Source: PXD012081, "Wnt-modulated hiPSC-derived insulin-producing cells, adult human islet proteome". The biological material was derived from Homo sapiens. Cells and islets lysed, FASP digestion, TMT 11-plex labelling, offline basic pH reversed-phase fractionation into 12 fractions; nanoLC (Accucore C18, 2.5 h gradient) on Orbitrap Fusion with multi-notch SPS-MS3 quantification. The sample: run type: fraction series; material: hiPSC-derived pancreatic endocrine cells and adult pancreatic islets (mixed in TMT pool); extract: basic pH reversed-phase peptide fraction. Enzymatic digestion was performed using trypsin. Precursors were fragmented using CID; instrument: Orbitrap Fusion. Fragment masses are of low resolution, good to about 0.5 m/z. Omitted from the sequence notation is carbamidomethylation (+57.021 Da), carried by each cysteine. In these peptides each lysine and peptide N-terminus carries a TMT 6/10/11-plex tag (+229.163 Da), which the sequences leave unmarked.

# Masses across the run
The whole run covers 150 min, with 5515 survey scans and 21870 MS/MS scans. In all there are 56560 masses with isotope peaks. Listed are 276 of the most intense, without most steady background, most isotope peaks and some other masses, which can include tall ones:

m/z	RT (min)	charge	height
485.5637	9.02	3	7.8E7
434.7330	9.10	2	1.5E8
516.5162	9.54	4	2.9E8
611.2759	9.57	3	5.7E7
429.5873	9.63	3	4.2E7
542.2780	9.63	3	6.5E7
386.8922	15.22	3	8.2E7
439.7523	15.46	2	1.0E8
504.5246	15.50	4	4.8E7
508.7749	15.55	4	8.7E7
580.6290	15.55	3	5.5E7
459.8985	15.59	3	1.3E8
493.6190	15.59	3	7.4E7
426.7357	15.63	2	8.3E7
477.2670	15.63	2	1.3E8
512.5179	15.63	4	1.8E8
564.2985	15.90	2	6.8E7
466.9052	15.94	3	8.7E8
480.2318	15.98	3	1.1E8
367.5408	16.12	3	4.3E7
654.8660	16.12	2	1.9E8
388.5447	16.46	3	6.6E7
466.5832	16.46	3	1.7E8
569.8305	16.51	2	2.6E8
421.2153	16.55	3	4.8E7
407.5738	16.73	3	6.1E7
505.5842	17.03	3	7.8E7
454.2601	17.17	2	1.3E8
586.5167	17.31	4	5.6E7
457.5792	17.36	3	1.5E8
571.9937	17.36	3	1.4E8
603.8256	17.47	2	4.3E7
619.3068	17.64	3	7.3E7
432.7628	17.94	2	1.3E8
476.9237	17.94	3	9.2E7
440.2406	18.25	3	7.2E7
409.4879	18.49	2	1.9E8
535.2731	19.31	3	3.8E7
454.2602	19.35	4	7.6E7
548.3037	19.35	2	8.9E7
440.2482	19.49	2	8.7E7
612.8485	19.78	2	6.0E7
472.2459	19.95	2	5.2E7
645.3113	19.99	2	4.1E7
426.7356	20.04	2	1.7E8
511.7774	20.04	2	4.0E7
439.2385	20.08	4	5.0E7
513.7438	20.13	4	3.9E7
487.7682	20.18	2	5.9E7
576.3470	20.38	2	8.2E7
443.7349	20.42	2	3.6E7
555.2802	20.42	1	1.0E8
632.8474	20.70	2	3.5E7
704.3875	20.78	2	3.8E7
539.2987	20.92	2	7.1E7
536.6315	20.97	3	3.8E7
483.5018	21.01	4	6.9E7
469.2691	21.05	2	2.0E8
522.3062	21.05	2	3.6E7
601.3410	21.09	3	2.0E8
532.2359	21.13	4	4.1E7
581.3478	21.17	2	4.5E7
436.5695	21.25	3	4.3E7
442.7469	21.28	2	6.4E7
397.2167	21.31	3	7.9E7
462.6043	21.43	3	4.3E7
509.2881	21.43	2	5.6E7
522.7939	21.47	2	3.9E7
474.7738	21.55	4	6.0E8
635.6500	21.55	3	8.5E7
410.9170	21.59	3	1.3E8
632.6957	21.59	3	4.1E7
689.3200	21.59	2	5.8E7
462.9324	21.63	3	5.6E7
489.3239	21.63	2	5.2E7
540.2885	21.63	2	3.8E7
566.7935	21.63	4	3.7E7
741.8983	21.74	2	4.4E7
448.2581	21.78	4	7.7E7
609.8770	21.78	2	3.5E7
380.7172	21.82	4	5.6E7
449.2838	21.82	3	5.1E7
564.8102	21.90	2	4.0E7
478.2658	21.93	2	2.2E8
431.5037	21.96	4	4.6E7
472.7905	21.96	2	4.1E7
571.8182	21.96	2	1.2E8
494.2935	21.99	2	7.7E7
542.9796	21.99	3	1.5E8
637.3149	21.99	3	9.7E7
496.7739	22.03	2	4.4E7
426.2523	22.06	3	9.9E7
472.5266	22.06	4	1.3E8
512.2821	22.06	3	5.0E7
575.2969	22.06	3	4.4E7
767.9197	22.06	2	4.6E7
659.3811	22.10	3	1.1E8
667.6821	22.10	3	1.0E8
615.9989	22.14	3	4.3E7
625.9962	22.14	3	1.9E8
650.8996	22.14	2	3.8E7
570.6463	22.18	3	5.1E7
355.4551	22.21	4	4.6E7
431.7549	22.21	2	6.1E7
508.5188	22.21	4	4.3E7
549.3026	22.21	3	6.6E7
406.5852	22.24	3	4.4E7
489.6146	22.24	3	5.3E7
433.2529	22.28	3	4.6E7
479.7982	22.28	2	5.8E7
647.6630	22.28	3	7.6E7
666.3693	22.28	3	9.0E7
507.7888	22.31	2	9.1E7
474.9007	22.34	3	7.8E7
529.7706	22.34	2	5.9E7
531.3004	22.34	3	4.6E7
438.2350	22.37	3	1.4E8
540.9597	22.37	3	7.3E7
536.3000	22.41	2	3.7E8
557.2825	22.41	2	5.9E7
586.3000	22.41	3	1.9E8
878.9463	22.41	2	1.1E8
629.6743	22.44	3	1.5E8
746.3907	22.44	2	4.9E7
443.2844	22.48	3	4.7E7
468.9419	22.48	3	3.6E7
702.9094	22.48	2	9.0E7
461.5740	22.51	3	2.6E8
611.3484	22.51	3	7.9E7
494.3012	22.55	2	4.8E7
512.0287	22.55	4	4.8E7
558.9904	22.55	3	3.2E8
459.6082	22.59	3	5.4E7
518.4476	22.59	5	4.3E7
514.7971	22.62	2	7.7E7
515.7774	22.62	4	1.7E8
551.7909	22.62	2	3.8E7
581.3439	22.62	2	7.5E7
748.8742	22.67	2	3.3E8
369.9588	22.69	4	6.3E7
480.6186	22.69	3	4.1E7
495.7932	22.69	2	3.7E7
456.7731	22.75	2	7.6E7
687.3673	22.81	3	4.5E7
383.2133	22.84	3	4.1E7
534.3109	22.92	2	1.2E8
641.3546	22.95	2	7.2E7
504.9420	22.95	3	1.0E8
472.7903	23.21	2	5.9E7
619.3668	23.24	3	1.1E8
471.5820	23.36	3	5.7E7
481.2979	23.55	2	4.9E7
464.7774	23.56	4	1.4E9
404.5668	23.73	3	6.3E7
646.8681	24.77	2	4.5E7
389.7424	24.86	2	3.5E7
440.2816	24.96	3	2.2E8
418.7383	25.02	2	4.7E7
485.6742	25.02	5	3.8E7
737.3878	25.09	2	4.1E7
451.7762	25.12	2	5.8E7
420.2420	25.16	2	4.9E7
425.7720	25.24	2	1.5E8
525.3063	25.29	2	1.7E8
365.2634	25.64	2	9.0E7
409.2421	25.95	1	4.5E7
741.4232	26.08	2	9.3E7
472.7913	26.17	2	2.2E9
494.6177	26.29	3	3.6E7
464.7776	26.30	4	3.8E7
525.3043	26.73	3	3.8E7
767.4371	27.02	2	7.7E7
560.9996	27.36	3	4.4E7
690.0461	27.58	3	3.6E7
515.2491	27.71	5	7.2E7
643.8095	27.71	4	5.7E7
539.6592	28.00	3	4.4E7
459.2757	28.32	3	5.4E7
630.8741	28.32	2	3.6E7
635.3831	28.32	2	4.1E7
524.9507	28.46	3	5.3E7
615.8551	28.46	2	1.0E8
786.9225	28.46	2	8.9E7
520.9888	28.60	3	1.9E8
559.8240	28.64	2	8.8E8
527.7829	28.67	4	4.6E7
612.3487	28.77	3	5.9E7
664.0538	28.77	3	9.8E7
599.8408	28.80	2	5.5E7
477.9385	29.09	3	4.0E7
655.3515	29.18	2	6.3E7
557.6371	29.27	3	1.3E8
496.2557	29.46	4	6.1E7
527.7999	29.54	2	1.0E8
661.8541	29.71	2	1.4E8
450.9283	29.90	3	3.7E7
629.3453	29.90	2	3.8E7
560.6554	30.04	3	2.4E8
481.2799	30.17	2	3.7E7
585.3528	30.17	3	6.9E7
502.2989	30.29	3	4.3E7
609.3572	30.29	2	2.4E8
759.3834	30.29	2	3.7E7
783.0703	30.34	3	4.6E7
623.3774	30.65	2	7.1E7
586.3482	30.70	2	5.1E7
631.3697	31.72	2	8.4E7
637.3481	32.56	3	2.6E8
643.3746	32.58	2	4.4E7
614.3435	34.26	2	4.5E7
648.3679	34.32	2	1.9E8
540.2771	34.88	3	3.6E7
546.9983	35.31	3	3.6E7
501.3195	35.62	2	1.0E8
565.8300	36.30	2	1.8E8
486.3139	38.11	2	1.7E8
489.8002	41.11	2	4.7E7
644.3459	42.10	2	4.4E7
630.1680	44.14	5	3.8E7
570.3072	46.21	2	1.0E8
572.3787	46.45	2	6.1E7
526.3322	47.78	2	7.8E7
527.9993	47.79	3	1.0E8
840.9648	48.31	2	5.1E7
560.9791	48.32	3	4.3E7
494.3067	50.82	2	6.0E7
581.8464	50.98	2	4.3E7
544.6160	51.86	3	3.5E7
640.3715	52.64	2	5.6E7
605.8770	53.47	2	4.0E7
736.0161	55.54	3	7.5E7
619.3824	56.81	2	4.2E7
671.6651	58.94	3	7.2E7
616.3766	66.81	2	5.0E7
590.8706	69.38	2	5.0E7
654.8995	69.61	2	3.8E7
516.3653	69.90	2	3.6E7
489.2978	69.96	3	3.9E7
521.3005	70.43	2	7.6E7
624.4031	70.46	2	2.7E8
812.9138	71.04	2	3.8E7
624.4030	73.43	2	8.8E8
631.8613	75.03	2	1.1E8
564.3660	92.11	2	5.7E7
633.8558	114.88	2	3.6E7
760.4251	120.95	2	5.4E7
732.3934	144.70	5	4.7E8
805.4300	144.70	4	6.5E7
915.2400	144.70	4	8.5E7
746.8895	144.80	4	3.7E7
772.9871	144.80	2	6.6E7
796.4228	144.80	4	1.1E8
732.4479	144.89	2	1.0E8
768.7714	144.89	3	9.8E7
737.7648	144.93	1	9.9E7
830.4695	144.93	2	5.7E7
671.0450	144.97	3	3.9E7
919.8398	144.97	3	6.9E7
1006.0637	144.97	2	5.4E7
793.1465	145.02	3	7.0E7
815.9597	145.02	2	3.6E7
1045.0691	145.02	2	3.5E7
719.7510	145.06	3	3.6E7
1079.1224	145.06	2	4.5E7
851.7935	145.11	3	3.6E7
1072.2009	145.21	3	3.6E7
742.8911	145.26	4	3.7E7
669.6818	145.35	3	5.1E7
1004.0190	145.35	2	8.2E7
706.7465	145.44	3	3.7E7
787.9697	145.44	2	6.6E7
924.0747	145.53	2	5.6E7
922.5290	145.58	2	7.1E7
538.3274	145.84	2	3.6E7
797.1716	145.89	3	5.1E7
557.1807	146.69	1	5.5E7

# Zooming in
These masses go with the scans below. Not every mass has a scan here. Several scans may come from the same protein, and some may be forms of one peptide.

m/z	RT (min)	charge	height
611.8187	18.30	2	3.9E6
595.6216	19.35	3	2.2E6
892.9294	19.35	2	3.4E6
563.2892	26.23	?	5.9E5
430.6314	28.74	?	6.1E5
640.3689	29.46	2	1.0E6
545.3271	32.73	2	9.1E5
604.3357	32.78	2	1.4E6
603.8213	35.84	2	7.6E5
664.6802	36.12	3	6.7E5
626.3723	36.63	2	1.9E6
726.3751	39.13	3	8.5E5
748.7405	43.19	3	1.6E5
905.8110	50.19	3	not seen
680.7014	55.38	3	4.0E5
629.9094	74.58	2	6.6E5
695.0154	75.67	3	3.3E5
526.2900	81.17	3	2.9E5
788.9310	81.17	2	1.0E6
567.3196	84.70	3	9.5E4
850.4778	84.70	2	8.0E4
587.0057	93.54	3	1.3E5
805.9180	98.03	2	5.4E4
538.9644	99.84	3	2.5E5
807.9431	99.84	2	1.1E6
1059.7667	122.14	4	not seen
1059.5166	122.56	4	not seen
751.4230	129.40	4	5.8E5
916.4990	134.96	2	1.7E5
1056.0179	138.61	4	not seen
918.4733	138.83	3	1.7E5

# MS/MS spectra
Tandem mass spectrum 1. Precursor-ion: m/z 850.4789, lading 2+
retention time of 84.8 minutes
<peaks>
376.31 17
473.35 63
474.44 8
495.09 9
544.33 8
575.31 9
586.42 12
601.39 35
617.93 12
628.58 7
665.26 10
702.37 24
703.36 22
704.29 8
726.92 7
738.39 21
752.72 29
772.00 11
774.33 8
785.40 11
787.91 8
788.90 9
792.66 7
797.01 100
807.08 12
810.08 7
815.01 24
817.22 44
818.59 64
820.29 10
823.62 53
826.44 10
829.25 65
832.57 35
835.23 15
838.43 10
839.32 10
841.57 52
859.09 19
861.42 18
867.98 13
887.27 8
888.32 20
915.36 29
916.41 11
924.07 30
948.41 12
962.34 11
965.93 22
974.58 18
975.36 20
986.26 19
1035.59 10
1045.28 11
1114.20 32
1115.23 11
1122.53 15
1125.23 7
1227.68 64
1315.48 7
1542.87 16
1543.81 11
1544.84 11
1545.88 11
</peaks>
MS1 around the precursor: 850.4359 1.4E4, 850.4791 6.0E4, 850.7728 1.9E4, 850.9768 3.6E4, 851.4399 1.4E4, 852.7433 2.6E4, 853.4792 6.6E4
Plausible peptides:
  NSFSSYAQLPK [confident, 99%]
Explained peaks: y1 376.31 | y2 473.35 | y2 13C 474.44 | y3 586.42 | b4 665.26 | y5 785.40 | p-H2O^2 841.57 | b6 915.36 | b6 13C 916.41 | y6 948.41 | b7 986.26 | y7 1035.59 | y8 1122.53 | b9 1227.68

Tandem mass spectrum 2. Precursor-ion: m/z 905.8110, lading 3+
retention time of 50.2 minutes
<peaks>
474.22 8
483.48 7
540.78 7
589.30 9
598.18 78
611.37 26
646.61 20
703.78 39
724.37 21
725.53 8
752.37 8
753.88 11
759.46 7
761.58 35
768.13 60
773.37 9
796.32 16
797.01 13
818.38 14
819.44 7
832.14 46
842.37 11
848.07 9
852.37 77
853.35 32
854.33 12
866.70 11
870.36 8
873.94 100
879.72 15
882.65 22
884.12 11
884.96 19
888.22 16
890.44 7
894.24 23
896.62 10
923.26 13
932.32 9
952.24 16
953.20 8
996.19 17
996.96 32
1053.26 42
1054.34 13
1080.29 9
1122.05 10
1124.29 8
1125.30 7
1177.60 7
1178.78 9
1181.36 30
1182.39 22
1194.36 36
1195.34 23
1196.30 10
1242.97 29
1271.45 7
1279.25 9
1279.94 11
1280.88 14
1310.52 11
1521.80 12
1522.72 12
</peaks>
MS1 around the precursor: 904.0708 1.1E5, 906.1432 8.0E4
Plausible peptides:
  KGEGYSNPNEGATVEIHLEGR [confident, 99%]
Explained peaks: y4 474.22 | b6^2 540.78 | b7^2 598.18 | y12-H2O^2 or b8^2 646.61 | b9^2 or y13-H2O^2 703.78 | y6 724.37 | y6 13C 725.53 | y14^2 761.58 | b10^2 768.13 | b3 773.37 | b11^2 796.32 | y15^2 818.38 | b12^2 832.14 | b13^2 882.65 | b14^2 932.32 | y8 952.24 | y8 13C 953.20 | b15^2 996.96 | y9 1053.26 | y9 13C 1054.34 | b6 1080.29 | y10 1124.29 | y10 13C 1125.30 | y11 1181.36 | y11 13C 1182.39 | b7 1194.36 | b7 13C 1195.34 | b19^2 1242.97 | b20^2 1271.45 | y12 1310.52

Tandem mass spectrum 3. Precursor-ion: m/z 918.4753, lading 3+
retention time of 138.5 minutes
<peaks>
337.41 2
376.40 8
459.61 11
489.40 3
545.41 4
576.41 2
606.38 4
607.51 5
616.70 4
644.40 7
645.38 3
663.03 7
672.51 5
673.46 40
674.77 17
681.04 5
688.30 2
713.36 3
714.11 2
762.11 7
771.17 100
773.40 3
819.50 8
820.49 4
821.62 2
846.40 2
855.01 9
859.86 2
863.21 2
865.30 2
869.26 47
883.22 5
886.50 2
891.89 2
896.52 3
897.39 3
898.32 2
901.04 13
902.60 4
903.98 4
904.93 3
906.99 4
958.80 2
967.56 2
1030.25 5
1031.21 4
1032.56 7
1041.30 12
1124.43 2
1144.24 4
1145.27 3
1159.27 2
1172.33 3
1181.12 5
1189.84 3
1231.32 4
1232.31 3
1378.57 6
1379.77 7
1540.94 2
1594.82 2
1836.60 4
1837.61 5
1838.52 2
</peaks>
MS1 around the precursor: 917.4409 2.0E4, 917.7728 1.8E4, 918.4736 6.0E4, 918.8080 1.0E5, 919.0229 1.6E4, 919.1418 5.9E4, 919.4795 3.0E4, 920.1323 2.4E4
Plausible peptides:
  ESVVQEENSFSENQPFPSLK [confident, 99%]
Explained peaks: y4^2 337.41 | y1 376.40 | y6^2 459.61 | y2 489.40 | b3 545.41 | y3 576.41 | b4 644.40 | b4 13C 645.38 | y4 673.46 | y10^2 688.30 | y11^2 762.11 | b13^2 855.01 | b15^2 967.56 | b16^2 1041.30 | b10 1378.57 | b12 1594.82

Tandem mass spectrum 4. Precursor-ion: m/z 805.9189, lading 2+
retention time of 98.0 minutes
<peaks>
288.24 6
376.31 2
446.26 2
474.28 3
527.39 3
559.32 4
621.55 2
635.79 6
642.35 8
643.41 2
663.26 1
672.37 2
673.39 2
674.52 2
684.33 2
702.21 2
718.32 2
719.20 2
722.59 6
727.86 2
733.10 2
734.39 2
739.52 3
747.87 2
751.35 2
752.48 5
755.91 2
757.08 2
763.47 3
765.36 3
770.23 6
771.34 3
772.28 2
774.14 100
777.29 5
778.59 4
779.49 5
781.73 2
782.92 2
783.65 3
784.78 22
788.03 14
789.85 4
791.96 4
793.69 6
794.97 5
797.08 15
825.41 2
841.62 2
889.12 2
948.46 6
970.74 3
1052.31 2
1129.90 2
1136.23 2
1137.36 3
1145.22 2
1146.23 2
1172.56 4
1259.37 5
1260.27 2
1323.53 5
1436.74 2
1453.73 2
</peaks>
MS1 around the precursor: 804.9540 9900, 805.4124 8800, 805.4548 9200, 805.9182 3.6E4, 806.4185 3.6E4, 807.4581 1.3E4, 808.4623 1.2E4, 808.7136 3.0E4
Plausible peptides:
  SEIYPELM(ox)DLR [confident, 99%]
Explained peaks: y2 288.24 | b2 446.26 | b3 559.32 | p-H2O^2 797.08 | b6 948.46 | b9 1323.53 | b10 1436.74

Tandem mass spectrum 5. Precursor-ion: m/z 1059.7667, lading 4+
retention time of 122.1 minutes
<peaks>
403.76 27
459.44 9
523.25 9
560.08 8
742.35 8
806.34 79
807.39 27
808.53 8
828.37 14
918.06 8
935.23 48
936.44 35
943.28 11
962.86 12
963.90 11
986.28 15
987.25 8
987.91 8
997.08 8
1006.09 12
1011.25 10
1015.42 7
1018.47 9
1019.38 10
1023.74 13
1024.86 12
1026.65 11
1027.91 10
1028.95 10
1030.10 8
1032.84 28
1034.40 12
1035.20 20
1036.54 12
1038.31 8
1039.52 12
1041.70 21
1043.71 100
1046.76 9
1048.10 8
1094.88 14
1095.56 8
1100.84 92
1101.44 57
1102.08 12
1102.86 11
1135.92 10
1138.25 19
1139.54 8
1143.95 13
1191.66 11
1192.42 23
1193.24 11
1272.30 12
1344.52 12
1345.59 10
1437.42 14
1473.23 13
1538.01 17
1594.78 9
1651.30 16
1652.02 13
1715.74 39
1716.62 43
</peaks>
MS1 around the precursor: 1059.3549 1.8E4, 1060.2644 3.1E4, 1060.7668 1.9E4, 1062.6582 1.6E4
Plausible peptides:
  TKDSDIYCTLNDSN(deam)PSLCNSEAENIEPSVM(ox)K [tentative, 40%]
  TKDSDIYCTLN(deam)DSNPSLCNSEAENIEPSVM(ox)K [doubtful, 30%]
  TKDSDIYCTLNDSNPSLCN(deam)SEAENIEPSVM(ox)K [doubtful, 20%]
The site of the modification is ambiguous.
Explained peaks under the best match: y5^2 403.76 | y2 523.25 | b6^2 560.08 | y5 806.34 | y5 13C 807.39 | b10^2 828.37 | y6 935.23 | b12^2 943.28 | b14^2 1043.71 | b16^2 1135.92 | b17^2 1192.42 | b22^2 1473.23 | b23^2 1538.01 | b24^2 1594.78 | b25^2 1651.30 | b26^2 1715.74

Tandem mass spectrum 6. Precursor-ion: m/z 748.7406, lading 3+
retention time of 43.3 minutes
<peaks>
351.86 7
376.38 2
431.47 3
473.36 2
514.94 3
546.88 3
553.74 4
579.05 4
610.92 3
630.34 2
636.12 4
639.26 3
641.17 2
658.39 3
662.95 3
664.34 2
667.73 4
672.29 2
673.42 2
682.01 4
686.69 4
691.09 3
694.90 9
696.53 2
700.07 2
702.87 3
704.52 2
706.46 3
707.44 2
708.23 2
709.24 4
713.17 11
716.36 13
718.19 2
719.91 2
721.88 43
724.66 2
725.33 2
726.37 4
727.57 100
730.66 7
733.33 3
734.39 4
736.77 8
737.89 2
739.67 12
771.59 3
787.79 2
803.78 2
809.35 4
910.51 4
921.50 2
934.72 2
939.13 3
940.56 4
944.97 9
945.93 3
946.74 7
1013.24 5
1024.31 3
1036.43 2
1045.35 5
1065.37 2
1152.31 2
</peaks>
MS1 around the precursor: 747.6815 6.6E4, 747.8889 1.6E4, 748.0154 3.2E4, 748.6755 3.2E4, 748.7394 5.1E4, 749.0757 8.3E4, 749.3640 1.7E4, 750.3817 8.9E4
Plausible peptides:
  KDAM(ox)TAQNTGISTLYR [confident, 99%]
Explained peaks: y5 639.26 | y12^2 662.95 | y13-H2O^2 727.57 | y6-H2O 734.39 | y7 809.35 | y8 910.51 | b14-H2O^2 944.97

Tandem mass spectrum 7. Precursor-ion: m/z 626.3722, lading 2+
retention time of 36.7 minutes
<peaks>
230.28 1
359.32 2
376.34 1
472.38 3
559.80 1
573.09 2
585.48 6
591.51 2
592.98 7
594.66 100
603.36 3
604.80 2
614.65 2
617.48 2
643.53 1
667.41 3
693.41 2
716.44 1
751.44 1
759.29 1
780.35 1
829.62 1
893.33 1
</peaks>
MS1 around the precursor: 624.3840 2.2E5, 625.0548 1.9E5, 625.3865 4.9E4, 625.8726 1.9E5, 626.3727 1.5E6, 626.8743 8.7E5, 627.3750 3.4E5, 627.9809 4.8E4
Plausible peptides:
  ELIGSM(ox)K [leaning, 75%]
  EIYPGSK [doubtful, 10%]
Different peptides fit this precursor.
Explained peaks under the best match: y1 376.34 | b2 472.38 | b3 585.48 | y4 667.41

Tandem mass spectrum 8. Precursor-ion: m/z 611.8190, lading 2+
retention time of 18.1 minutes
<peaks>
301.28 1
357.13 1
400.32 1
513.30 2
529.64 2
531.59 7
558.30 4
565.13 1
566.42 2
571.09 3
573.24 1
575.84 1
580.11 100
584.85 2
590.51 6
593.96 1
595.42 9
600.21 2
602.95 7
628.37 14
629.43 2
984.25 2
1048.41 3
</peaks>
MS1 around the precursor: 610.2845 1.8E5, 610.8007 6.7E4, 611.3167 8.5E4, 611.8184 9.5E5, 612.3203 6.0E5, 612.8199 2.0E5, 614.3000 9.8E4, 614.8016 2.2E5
Plausible peptides:
  AVIDGM(ox)TDR [confident, 99%]
Explained peaks: y5 595.42 | p-H2O^2 602.95 | b4 628.37 | b4 13C 629.43 | b8 1048.41

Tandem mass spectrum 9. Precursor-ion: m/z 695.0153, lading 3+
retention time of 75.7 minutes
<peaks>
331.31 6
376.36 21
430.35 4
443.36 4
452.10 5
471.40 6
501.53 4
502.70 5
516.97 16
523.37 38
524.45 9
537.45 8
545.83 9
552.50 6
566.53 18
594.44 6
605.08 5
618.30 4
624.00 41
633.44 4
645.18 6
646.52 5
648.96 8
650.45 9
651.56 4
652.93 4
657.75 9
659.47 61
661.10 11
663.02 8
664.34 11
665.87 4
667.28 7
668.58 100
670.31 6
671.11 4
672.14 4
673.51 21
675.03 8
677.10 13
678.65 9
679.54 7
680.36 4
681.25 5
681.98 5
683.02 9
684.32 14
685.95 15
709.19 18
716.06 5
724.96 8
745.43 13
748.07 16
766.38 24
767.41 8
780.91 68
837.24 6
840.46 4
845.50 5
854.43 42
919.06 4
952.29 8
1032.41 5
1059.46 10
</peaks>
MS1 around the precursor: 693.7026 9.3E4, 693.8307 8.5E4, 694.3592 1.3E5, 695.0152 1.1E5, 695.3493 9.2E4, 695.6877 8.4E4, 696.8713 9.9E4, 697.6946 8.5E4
Plausible peptides:
  HDAATCFVDAGN(deam)AFK [confident, 99%]
Explained peaks: y1 376.36 | b7^2 516.97 | y2 523.37 | y2 13C 524.45 | b8^2 566.53 | y3 594.44 | b9^2 624.00 | b10-H2O^2 650.45 | b10^2 659.47 | y4 709.19 | b12^2 745.43 | y5 766.38 | y5 13C 767.41 | b13^2 780.91 | b14^2 854.43 | y7 952.29 | b7 1032.41

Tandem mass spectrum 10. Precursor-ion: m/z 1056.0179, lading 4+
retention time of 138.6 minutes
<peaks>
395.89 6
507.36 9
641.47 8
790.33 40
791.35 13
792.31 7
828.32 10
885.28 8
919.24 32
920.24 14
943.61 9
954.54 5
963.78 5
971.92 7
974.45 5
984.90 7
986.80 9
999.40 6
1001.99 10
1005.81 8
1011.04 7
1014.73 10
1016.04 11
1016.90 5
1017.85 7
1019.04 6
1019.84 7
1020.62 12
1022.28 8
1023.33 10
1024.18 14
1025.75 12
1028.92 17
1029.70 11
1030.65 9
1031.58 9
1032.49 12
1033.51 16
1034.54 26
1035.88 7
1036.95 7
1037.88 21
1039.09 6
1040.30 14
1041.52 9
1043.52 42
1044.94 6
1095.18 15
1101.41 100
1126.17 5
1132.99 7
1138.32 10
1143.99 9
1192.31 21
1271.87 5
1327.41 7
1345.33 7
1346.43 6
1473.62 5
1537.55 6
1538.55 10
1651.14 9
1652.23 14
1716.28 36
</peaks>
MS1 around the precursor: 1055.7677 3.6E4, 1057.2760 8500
Plausible peptides:
  TKDSDIYCTLNDSNPSLCNSEAENIEPSVMK picked at isotope +2 [leaning, 75%]
  TKDSDIYCTLNDSNPSLCN(deam)SEAENIEPSVMK picked at isotope +1 [doubtful, 10%]
Deamidation and a 13C precursor both add about 1 Da.
Explained peaks under the best match: y5^2 395.89 | y2 507.36 | b7^2 641.47 | y5 790.33 | y5 13C 791.35 | b10^2 828.32 | b11^2 885.28 | y6 919.24 | y6 13C 920.24 | b13^2 986.80 | y7 1032.49 | b14^2 1043.52 | b6-NH3 1101.41 | b17^2 1192.31 | b18^2 1271.87 | b25^2 1651.14

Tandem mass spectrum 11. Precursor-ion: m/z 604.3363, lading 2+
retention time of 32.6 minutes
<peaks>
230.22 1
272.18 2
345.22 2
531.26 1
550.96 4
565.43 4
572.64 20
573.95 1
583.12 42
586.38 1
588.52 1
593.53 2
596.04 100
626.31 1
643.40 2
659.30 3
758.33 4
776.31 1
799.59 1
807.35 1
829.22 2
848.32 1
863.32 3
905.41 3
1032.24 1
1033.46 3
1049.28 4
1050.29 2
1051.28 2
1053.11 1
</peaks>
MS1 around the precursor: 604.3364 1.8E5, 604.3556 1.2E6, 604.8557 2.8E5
Plausible peptides:
  DSVQVFQR [confident, 99%]
Explained peaks: b4 659.30 | b5 758.33 | y7 863.32 | b6 905.41 | b7 1033.46

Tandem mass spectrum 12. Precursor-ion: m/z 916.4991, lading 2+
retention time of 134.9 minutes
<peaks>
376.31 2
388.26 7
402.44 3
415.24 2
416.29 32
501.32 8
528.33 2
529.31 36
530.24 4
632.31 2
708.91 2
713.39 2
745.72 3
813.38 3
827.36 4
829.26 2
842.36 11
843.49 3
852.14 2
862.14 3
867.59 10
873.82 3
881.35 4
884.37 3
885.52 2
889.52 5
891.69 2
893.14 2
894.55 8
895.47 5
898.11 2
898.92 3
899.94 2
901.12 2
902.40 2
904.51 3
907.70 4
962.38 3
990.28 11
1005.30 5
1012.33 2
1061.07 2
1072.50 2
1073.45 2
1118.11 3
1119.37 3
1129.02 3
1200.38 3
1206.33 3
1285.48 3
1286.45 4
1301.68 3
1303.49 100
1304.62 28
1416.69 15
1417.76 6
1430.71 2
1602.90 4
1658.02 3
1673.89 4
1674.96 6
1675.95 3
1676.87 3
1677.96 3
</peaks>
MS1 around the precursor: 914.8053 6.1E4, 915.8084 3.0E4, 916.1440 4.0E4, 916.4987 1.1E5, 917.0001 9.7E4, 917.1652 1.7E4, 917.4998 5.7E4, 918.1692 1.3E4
Plausible peptides:
  WIPSNYPITENIR [confident, 99%]
Explained peaks: a1 388.26 | b1 416.29 | a2 501.32 | b2 529.31 | b2 13C 530.24 | y5 632.31 | y12^2 708.91 | b4 713.39 | b5 827.36 | y7 842.36 | y7 13C 843.49 | a6 962.38 | b6 990.28 | y8 1005.30 | y9 1119.37 | b8 1200.38 | y11-H2O 1285.48 | y11-NH3 1286.45 | b9 1301.68 | y11 1303.49 | y11 13C 1304.62 | y12 1416.69 | y12 13C 1417.76 | b10 1430.71

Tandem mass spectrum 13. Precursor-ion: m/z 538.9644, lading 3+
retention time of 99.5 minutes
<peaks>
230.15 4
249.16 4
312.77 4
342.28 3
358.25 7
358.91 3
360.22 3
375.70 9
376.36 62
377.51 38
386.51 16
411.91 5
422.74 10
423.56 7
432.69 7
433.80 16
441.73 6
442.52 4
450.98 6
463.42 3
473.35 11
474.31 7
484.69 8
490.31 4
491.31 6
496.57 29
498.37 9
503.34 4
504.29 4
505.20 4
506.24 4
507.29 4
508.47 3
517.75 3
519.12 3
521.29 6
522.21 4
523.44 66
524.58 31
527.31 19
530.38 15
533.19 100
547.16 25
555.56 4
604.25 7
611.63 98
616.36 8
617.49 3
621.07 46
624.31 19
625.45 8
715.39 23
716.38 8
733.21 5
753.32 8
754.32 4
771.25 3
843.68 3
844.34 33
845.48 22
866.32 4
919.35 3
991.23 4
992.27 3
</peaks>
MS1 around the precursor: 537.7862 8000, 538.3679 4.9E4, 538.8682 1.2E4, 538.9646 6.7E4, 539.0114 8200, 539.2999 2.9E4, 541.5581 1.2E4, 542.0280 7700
Plausible peptides:
  EGEAVEFTFK [confident, 99%]
Explained peaks: y1 376.36 | y4^2 386.51 | b6^2 422.74 | y5^2 450.98 | b7^2 496.57 | y2 523.44 | p-H2O^3 533.19 | b8^2 547.16 | b9-H2O^2 611.63 | b4 616.36 | b4 13C 617.49 | y3 624.31 | y3 13C 625.45 | b5 715.39 | b5 13C 716.38 | b6 844.34 | b6 13C 845.48

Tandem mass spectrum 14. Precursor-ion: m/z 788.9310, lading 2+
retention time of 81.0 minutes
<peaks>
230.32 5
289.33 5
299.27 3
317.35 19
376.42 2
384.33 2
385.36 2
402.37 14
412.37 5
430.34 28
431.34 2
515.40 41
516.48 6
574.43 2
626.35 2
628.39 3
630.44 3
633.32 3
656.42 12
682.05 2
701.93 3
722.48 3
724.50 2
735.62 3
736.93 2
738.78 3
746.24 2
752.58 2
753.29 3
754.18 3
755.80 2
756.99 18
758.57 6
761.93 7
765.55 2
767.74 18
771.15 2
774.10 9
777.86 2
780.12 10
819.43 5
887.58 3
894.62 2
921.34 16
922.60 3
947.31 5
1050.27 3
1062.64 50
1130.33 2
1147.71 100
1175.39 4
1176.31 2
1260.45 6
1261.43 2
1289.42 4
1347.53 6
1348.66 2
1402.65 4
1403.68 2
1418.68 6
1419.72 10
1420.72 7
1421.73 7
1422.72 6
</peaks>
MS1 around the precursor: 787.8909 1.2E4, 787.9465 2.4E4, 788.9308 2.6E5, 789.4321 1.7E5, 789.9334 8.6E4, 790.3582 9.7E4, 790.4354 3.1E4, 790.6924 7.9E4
Plausible peptides:
  SIPEYQDINLR [confident, 99%]
Explained peaks: a1 289.33 | b1 317.35 | y3-H2O 384.33 | y3-NH3 385.36 | y3 or a2 402.37 | b2-H2O 412.37 | b2 430.34 | b2 13C 431.34 | y4 515.40 | y4 13C 516.48 | y9^2 574.43 | a4 628.39 | y5 630.44 | b4 656.42 | y6 758.57 | p-H2O^2 780.12 | b5 819.43 | y7 921.34 | b7 1062.64 | y9 1147.71 | b10 1402.65 | b10 13C 1403.68

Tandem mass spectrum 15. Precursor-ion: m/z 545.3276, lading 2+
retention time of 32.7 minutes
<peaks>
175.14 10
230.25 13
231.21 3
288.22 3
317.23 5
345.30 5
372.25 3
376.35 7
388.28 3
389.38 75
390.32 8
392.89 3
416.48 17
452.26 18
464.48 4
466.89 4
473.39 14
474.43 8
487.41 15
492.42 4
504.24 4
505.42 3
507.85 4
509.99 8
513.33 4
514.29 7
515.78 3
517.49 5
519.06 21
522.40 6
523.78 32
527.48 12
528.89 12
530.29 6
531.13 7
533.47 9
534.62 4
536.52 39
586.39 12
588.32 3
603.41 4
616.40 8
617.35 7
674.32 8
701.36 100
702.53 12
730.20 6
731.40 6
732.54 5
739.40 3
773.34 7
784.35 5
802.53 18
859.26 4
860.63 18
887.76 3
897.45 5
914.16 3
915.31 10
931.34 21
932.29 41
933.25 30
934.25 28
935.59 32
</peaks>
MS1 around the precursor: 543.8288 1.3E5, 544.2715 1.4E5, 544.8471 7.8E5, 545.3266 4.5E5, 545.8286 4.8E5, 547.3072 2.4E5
Plausible peptides:
  SVAVDTLR [confident, 99%]
Explained peaks: y1 175.14 | y2 288.22 | b1 317.23 | y3-NH3 372.25 | a2 388.28 | y3 389.38 | y3 13C 390.32 | b2 416.48 | b3 487.41 | y4 504.24 | p-H2O^2 536.52 | b4 586.39 | y5 603.41 | y6 674.32 | b5 701.36 | b5 13C 702.53 | b6-H2O 784.35 | b6 802.53 | b7-H2O 897.45

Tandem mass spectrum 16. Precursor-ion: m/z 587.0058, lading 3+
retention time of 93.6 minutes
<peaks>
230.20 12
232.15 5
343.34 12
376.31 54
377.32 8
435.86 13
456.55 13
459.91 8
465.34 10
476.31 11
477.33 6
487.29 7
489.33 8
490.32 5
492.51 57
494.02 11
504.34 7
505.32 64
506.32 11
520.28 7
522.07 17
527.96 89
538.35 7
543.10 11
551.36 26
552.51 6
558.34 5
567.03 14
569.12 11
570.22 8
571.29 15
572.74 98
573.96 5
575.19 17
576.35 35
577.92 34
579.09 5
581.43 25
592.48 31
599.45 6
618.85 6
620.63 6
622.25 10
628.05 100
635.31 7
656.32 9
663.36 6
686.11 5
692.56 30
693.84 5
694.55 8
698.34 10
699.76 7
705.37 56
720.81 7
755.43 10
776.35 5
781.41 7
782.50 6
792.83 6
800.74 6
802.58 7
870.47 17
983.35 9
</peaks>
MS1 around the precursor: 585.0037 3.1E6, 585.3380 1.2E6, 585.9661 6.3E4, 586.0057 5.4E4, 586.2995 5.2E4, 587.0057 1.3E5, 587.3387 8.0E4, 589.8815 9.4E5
Plausible peptides:
  NALQVDLAEAEK [confident, 99%]
Explained peaks: y1 376.31 | y1 13C 377.32 | b6^2 435.86 | y2-H2O 487.29 | b7^2 492.51 | y2 505.32 | y2 13C 506.32 | b8^2 527.96 | y3-H2O 558.34 | y3 576.35 | b9^2 592.48 | b10-H2O^2 618.85 | b10^2 628.05 | b4 656.32 | b11^2 692.56 | y4 705.37 | b5 755.43 | y5 776.35 | b6 870.47

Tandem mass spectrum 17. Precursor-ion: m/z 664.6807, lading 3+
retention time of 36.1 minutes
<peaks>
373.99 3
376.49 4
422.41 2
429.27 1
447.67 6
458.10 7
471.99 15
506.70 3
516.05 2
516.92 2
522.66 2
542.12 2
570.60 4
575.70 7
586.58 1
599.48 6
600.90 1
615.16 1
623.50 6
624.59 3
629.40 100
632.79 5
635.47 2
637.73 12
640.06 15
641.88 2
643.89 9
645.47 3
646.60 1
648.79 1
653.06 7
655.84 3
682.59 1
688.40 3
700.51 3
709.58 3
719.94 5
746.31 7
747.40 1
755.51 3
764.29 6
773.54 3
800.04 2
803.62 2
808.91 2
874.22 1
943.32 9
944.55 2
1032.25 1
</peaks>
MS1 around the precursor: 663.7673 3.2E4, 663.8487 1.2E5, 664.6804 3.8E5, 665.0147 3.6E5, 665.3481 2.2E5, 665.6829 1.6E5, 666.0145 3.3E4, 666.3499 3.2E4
Plausible peptides:
  YESHP(ox)VCADLQAK [tentative, 60%]
Explained peaks: b4^2 373.99 | y1 376.49 | y2 447.67 | y3 575.70 | b9-H2O^2 643.89 | b9^2 653.06 | b10^2 709.58 | b11^2 773.54 | y5 803.62

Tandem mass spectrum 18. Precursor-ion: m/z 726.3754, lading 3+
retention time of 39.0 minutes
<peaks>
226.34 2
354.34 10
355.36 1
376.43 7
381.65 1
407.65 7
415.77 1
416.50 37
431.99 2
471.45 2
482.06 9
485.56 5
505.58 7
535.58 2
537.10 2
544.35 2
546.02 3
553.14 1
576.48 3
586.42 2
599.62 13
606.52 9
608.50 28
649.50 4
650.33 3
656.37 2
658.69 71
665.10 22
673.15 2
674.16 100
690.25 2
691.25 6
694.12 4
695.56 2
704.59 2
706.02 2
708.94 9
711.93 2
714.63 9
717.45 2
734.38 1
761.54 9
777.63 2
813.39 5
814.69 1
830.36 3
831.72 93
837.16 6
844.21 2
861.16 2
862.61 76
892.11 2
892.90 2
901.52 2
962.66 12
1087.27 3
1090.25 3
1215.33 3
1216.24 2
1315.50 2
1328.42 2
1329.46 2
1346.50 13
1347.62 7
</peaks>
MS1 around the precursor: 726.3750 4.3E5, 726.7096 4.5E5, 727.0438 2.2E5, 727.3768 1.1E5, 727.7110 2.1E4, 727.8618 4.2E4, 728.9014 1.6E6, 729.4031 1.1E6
Plausible peptides:
  CSVNATPQQMPQTEK [confident, 99%]
Explained peaks: y1 376.43 | y5^2 416.50 | y6^2 482.06 | y2 505.58 | b8-H2O^2 535.58 | y7^2 546.02 | b3 576.48 | b9-H2O^2 599.62 | y3 606.52 | b9^2 608.50 | y9-H2O^2 649.50 | y9^2 658.69 | b10-H2O^2 665.10 | b10^2 674.16 | y10^2 708.94 | b5 761.54 | y5 831.72 | b13^2 837.16 | b6 862.61 | b14^2 901.52 | y6 962.66

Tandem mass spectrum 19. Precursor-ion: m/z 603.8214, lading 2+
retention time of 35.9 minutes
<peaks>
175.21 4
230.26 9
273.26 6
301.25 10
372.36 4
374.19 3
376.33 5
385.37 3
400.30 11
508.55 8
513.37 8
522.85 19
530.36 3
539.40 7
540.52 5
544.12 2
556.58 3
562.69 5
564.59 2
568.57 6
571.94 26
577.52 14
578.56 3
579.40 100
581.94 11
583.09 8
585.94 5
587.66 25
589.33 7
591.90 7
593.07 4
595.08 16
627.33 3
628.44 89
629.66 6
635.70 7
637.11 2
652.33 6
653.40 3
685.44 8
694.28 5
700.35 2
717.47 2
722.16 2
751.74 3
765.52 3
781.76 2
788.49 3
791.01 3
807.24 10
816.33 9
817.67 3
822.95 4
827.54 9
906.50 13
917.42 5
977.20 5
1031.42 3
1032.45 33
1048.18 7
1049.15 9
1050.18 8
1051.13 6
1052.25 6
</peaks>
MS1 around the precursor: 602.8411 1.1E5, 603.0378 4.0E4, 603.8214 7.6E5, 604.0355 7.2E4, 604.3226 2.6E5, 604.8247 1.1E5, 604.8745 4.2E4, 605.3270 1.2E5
Relative to scan 8, the neutral mass is about 16.00 Da lighter. Recurring here: scan 8's b4. Shifted by that mass: that scan's b8 to 1032.45, y5 to 579.40.
Plausible peptides:
  AVIDGMTDR [confident, 99%]
Explained peaks: y1 175.21 | a1 273.26 | b1 301.25 | a2 372.36 | y3-NH3 374.19 | b2 400.30 | b3 513.37 | y5 579.40 | p-H2O^2 595.08 | b4 628.44 | b5 685.44 | y6 694.28 | a6 788.49 | y7 807.24 | b6 816.33 | y8 906.50 | b7 917.42 | b8 1032.45

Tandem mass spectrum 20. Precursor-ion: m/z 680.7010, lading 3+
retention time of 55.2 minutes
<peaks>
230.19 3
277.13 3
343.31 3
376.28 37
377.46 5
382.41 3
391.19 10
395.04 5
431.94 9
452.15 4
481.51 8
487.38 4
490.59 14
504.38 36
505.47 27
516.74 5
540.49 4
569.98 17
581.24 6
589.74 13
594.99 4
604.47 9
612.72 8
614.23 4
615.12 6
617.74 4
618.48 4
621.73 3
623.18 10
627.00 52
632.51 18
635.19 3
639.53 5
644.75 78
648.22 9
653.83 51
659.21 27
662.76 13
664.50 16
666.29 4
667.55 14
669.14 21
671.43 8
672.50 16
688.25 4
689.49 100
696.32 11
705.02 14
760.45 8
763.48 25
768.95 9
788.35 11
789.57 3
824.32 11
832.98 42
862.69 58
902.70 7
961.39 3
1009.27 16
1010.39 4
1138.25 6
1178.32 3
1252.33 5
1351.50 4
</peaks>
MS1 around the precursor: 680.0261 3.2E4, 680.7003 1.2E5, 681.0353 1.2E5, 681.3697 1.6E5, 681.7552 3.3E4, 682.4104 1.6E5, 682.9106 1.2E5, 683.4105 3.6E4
Plausible peptides:
  ISSM(ox)VVM(ox)ENVGQQK [confident, 99%]
Explained peaks: b1 343.31 | y1 376.28 | y1 13C 377.46 | y5^2 395.04 | b6^2 431.94 | y2-NH3 487.38 | y2 504.38 | b8^2 569.98 | y8^2 589.74 | b9^2 627.00 | y3 632.51 | y9^2 639.53 | b4 664.50 | b10-H2O^2 667.55 | y4-H2O 671.43 | y4-NH3 672.50 | y4 689.49 | b11^2 705.02 | b5 763.48 | b12^2 768.95 | y5 788.35 | b13^2 832.98 | b6 862.69 | y6 902.70

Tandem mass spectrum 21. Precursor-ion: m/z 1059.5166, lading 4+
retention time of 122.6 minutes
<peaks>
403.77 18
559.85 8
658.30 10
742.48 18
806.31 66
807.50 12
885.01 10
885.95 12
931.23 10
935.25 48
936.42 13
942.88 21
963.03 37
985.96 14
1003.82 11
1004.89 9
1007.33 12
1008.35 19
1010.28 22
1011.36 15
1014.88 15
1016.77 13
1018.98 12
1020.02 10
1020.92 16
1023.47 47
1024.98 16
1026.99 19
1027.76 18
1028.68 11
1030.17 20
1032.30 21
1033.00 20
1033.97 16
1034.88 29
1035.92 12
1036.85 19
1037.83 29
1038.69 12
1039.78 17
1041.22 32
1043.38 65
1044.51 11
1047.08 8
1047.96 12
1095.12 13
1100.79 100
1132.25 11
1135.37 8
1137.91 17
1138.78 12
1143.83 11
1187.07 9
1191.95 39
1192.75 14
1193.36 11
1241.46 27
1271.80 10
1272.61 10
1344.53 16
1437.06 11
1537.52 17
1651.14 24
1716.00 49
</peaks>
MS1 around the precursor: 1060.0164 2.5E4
Plausible peptides:
  TKDSDIYCTLNDSNPSLCNSEAENIEPSVM(ox)K [fairly confident, 90%]
Explained peaks: y5^2 403.77 | b6^2 559.85 | y5 806.31 | y5 13C 807.50 | y6 935.25 | y6 13C 936.42 | b12^2 942.88 | y16^2 1026.99 | b14^2 1043.38 | b17^2 1191.95 | b21^2 1437.06 | b23^2 1537.52 | b25^2 1651.14

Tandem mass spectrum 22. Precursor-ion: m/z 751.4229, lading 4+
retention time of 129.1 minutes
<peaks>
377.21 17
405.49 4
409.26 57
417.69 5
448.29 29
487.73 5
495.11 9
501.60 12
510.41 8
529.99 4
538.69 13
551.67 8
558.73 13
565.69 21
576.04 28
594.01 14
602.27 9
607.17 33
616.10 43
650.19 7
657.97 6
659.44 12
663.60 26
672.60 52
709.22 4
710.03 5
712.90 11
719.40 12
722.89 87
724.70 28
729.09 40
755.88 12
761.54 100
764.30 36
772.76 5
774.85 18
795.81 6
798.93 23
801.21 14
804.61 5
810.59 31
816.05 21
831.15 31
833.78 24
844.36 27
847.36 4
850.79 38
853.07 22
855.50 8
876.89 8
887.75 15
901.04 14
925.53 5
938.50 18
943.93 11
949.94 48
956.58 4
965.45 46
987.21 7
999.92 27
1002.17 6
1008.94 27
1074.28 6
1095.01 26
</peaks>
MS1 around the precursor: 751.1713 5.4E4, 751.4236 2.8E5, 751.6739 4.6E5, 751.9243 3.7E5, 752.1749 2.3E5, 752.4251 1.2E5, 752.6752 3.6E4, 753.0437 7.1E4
Plausible peptides:
  KIDGQQTIIACIESHQFQAK [confident, 99%]
Explained peaks: a2 672.60 | b10^2 764.30 | y11^2 774.85 | y12^2 831.15 | b11^2 844.36 | y5 850.79 | b18^3 853.07 | b4-NH3 855.50 | y13^2 887.75 | y14^2 938.50 | b13^2 965.45 | y15^2 1002.17 | b14^2 1008.94 | y17^2 1095.01

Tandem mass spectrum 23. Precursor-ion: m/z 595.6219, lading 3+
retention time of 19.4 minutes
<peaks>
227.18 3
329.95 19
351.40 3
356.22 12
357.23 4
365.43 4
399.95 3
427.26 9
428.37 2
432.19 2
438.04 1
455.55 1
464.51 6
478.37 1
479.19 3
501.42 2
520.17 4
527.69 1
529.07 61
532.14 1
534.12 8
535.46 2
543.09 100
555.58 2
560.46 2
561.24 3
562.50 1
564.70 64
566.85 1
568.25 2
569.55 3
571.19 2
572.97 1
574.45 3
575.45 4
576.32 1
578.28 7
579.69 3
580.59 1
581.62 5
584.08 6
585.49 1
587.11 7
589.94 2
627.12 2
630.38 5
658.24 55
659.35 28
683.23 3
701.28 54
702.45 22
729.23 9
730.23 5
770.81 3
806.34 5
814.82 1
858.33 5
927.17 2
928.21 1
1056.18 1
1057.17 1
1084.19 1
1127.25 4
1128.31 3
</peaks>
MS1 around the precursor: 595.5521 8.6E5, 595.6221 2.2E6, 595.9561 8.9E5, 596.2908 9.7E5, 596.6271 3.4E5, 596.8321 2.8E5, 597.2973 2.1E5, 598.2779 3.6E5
Plausible peptides:
  AAEEAPEEAPEDAAR [confident, 99%]
Explained peaks: y6^2 329.95 | y7-H2O^2 356.22 | y4 432.19 | b8^2 529.07 | y10^2 543.09 | y5 561.24 | b9^2 564.70 | y11^2 578.28 | b4 630.38 | y6 658.24 | y6 13C 659.35 | b5-H2O 683.23 | b5 701.28 | b5 13C 702.45 | y7 729.23 | y7 13C 730.23 | y8 858.33

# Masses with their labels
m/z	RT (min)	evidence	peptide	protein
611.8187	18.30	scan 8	AVIDGM(ox)TDR	TTC27
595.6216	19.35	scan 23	AAEEAPEEAPEDAAR	LIN28A
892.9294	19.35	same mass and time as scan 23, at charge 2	AAEEAPEEAPEDAAR	LIN28A
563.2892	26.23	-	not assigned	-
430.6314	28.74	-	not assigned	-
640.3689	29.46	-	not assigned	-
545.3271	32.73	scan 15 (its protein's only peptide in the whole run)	SVAVDTLR	RNFT2 (rests on one peptide)
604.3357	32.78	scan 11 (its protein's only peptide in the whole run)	DSVQVFQR	FCSK (rests on one peptide)
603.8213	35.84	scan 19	AVIDGMTDR	TTC27
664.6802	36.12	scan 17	YESHP(ox)VCADLQAK (uncertain)	CHCHD3, if the peptide is right
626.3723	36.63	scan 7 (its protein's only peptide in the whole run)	ELIGSM(ox)K (uncertain)	UTP18, if the peptide is right (rests on one peptide)
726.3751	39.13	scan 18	CSVNATPQQMPQTEK	PITRM1
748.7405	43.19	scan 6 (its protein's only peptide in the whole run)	KDAM(ox)TAQNTGISTLYR	CTNND2 (rests on one peptide)
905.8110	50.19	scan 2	KGEGYSNPNEGATVEIHLEGR	FKBP5
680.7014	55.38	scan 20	ISSM(ox)VVM(ox)ENVGQQK	RECQL
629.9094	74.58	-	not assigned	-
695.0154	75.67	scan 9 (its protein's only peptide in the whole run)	HDAATCFVDAGN(deam)AFK	NAPA (rests on one peptide)
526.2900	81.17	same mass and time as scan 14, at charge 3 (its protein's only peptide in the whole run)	SIPEYQDINLR	HLCS (rests on one peptide)
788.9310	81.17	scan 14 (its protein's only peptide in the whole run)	SIPEYQDINLR	HLCS (rests on one peptide)
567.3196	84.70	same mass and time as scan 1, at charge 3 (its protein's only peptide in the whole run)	NSFSSYAQLPK	VIPAS39 (rests on one peptide)
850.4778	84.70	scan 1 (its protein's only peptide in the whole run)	NSFSSYAQLPK	VIPAS39 (rests on one peptide)
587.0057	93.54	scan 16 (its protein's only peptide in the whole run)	NALQVDLAEAEK	CEP250 (rests on one peptide)
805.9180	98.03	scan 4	SEIYPELM(ox)DLR	GPCPD1
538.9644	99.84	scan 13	EGEAVEFTFK	LIN28A
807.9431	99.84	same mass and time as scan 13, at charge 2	EGEAVEFTFK	LIN28A
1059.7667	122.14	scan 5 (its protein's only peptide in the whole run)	TKDSDIYCTLNDSN(deam)PSLCNSEAENIEPSVM(ox)K (site uncertain)	SETD2 (rests on one peptide)
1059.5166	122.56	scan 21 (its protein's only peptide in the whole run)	TKDSDIYCTLNDSNPSLCNSEAENIEPSVM(ox)K	SETD2 (rests on one peptide)
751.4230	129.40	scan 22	KIDGQQTIIACIESHQFQAK	CAPZA2
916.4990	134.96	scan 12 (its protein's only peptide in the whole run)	WIPSNYPITENIR	TTPAL (rests on one peptide)
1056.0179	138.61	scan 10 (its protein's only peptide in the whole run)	TKDSDIYCTLNDSNPSLCNSEAENIEPSVMK picked at isotope +2 (uncertain)	SETD2 (rests on one peptide)
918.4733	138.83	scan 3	ESVVQEENSFSENQPFPSLK	GPCPD1

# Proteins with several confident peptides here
- Scans 3 and 4: 2 peptides of Glycerophosphocholine phosphodiesterase GPCPD1 (GPCPD1, Q9NPB8). These scans cover residues 423-442 and 529-539 of its 672 residues.
- Scans 13 and 23: 2 peptides of Protein lin-28 homolog A (LIN28A, Q9H9Z2). These scans cover residues 16-30 and 89-98 of its 209 residues.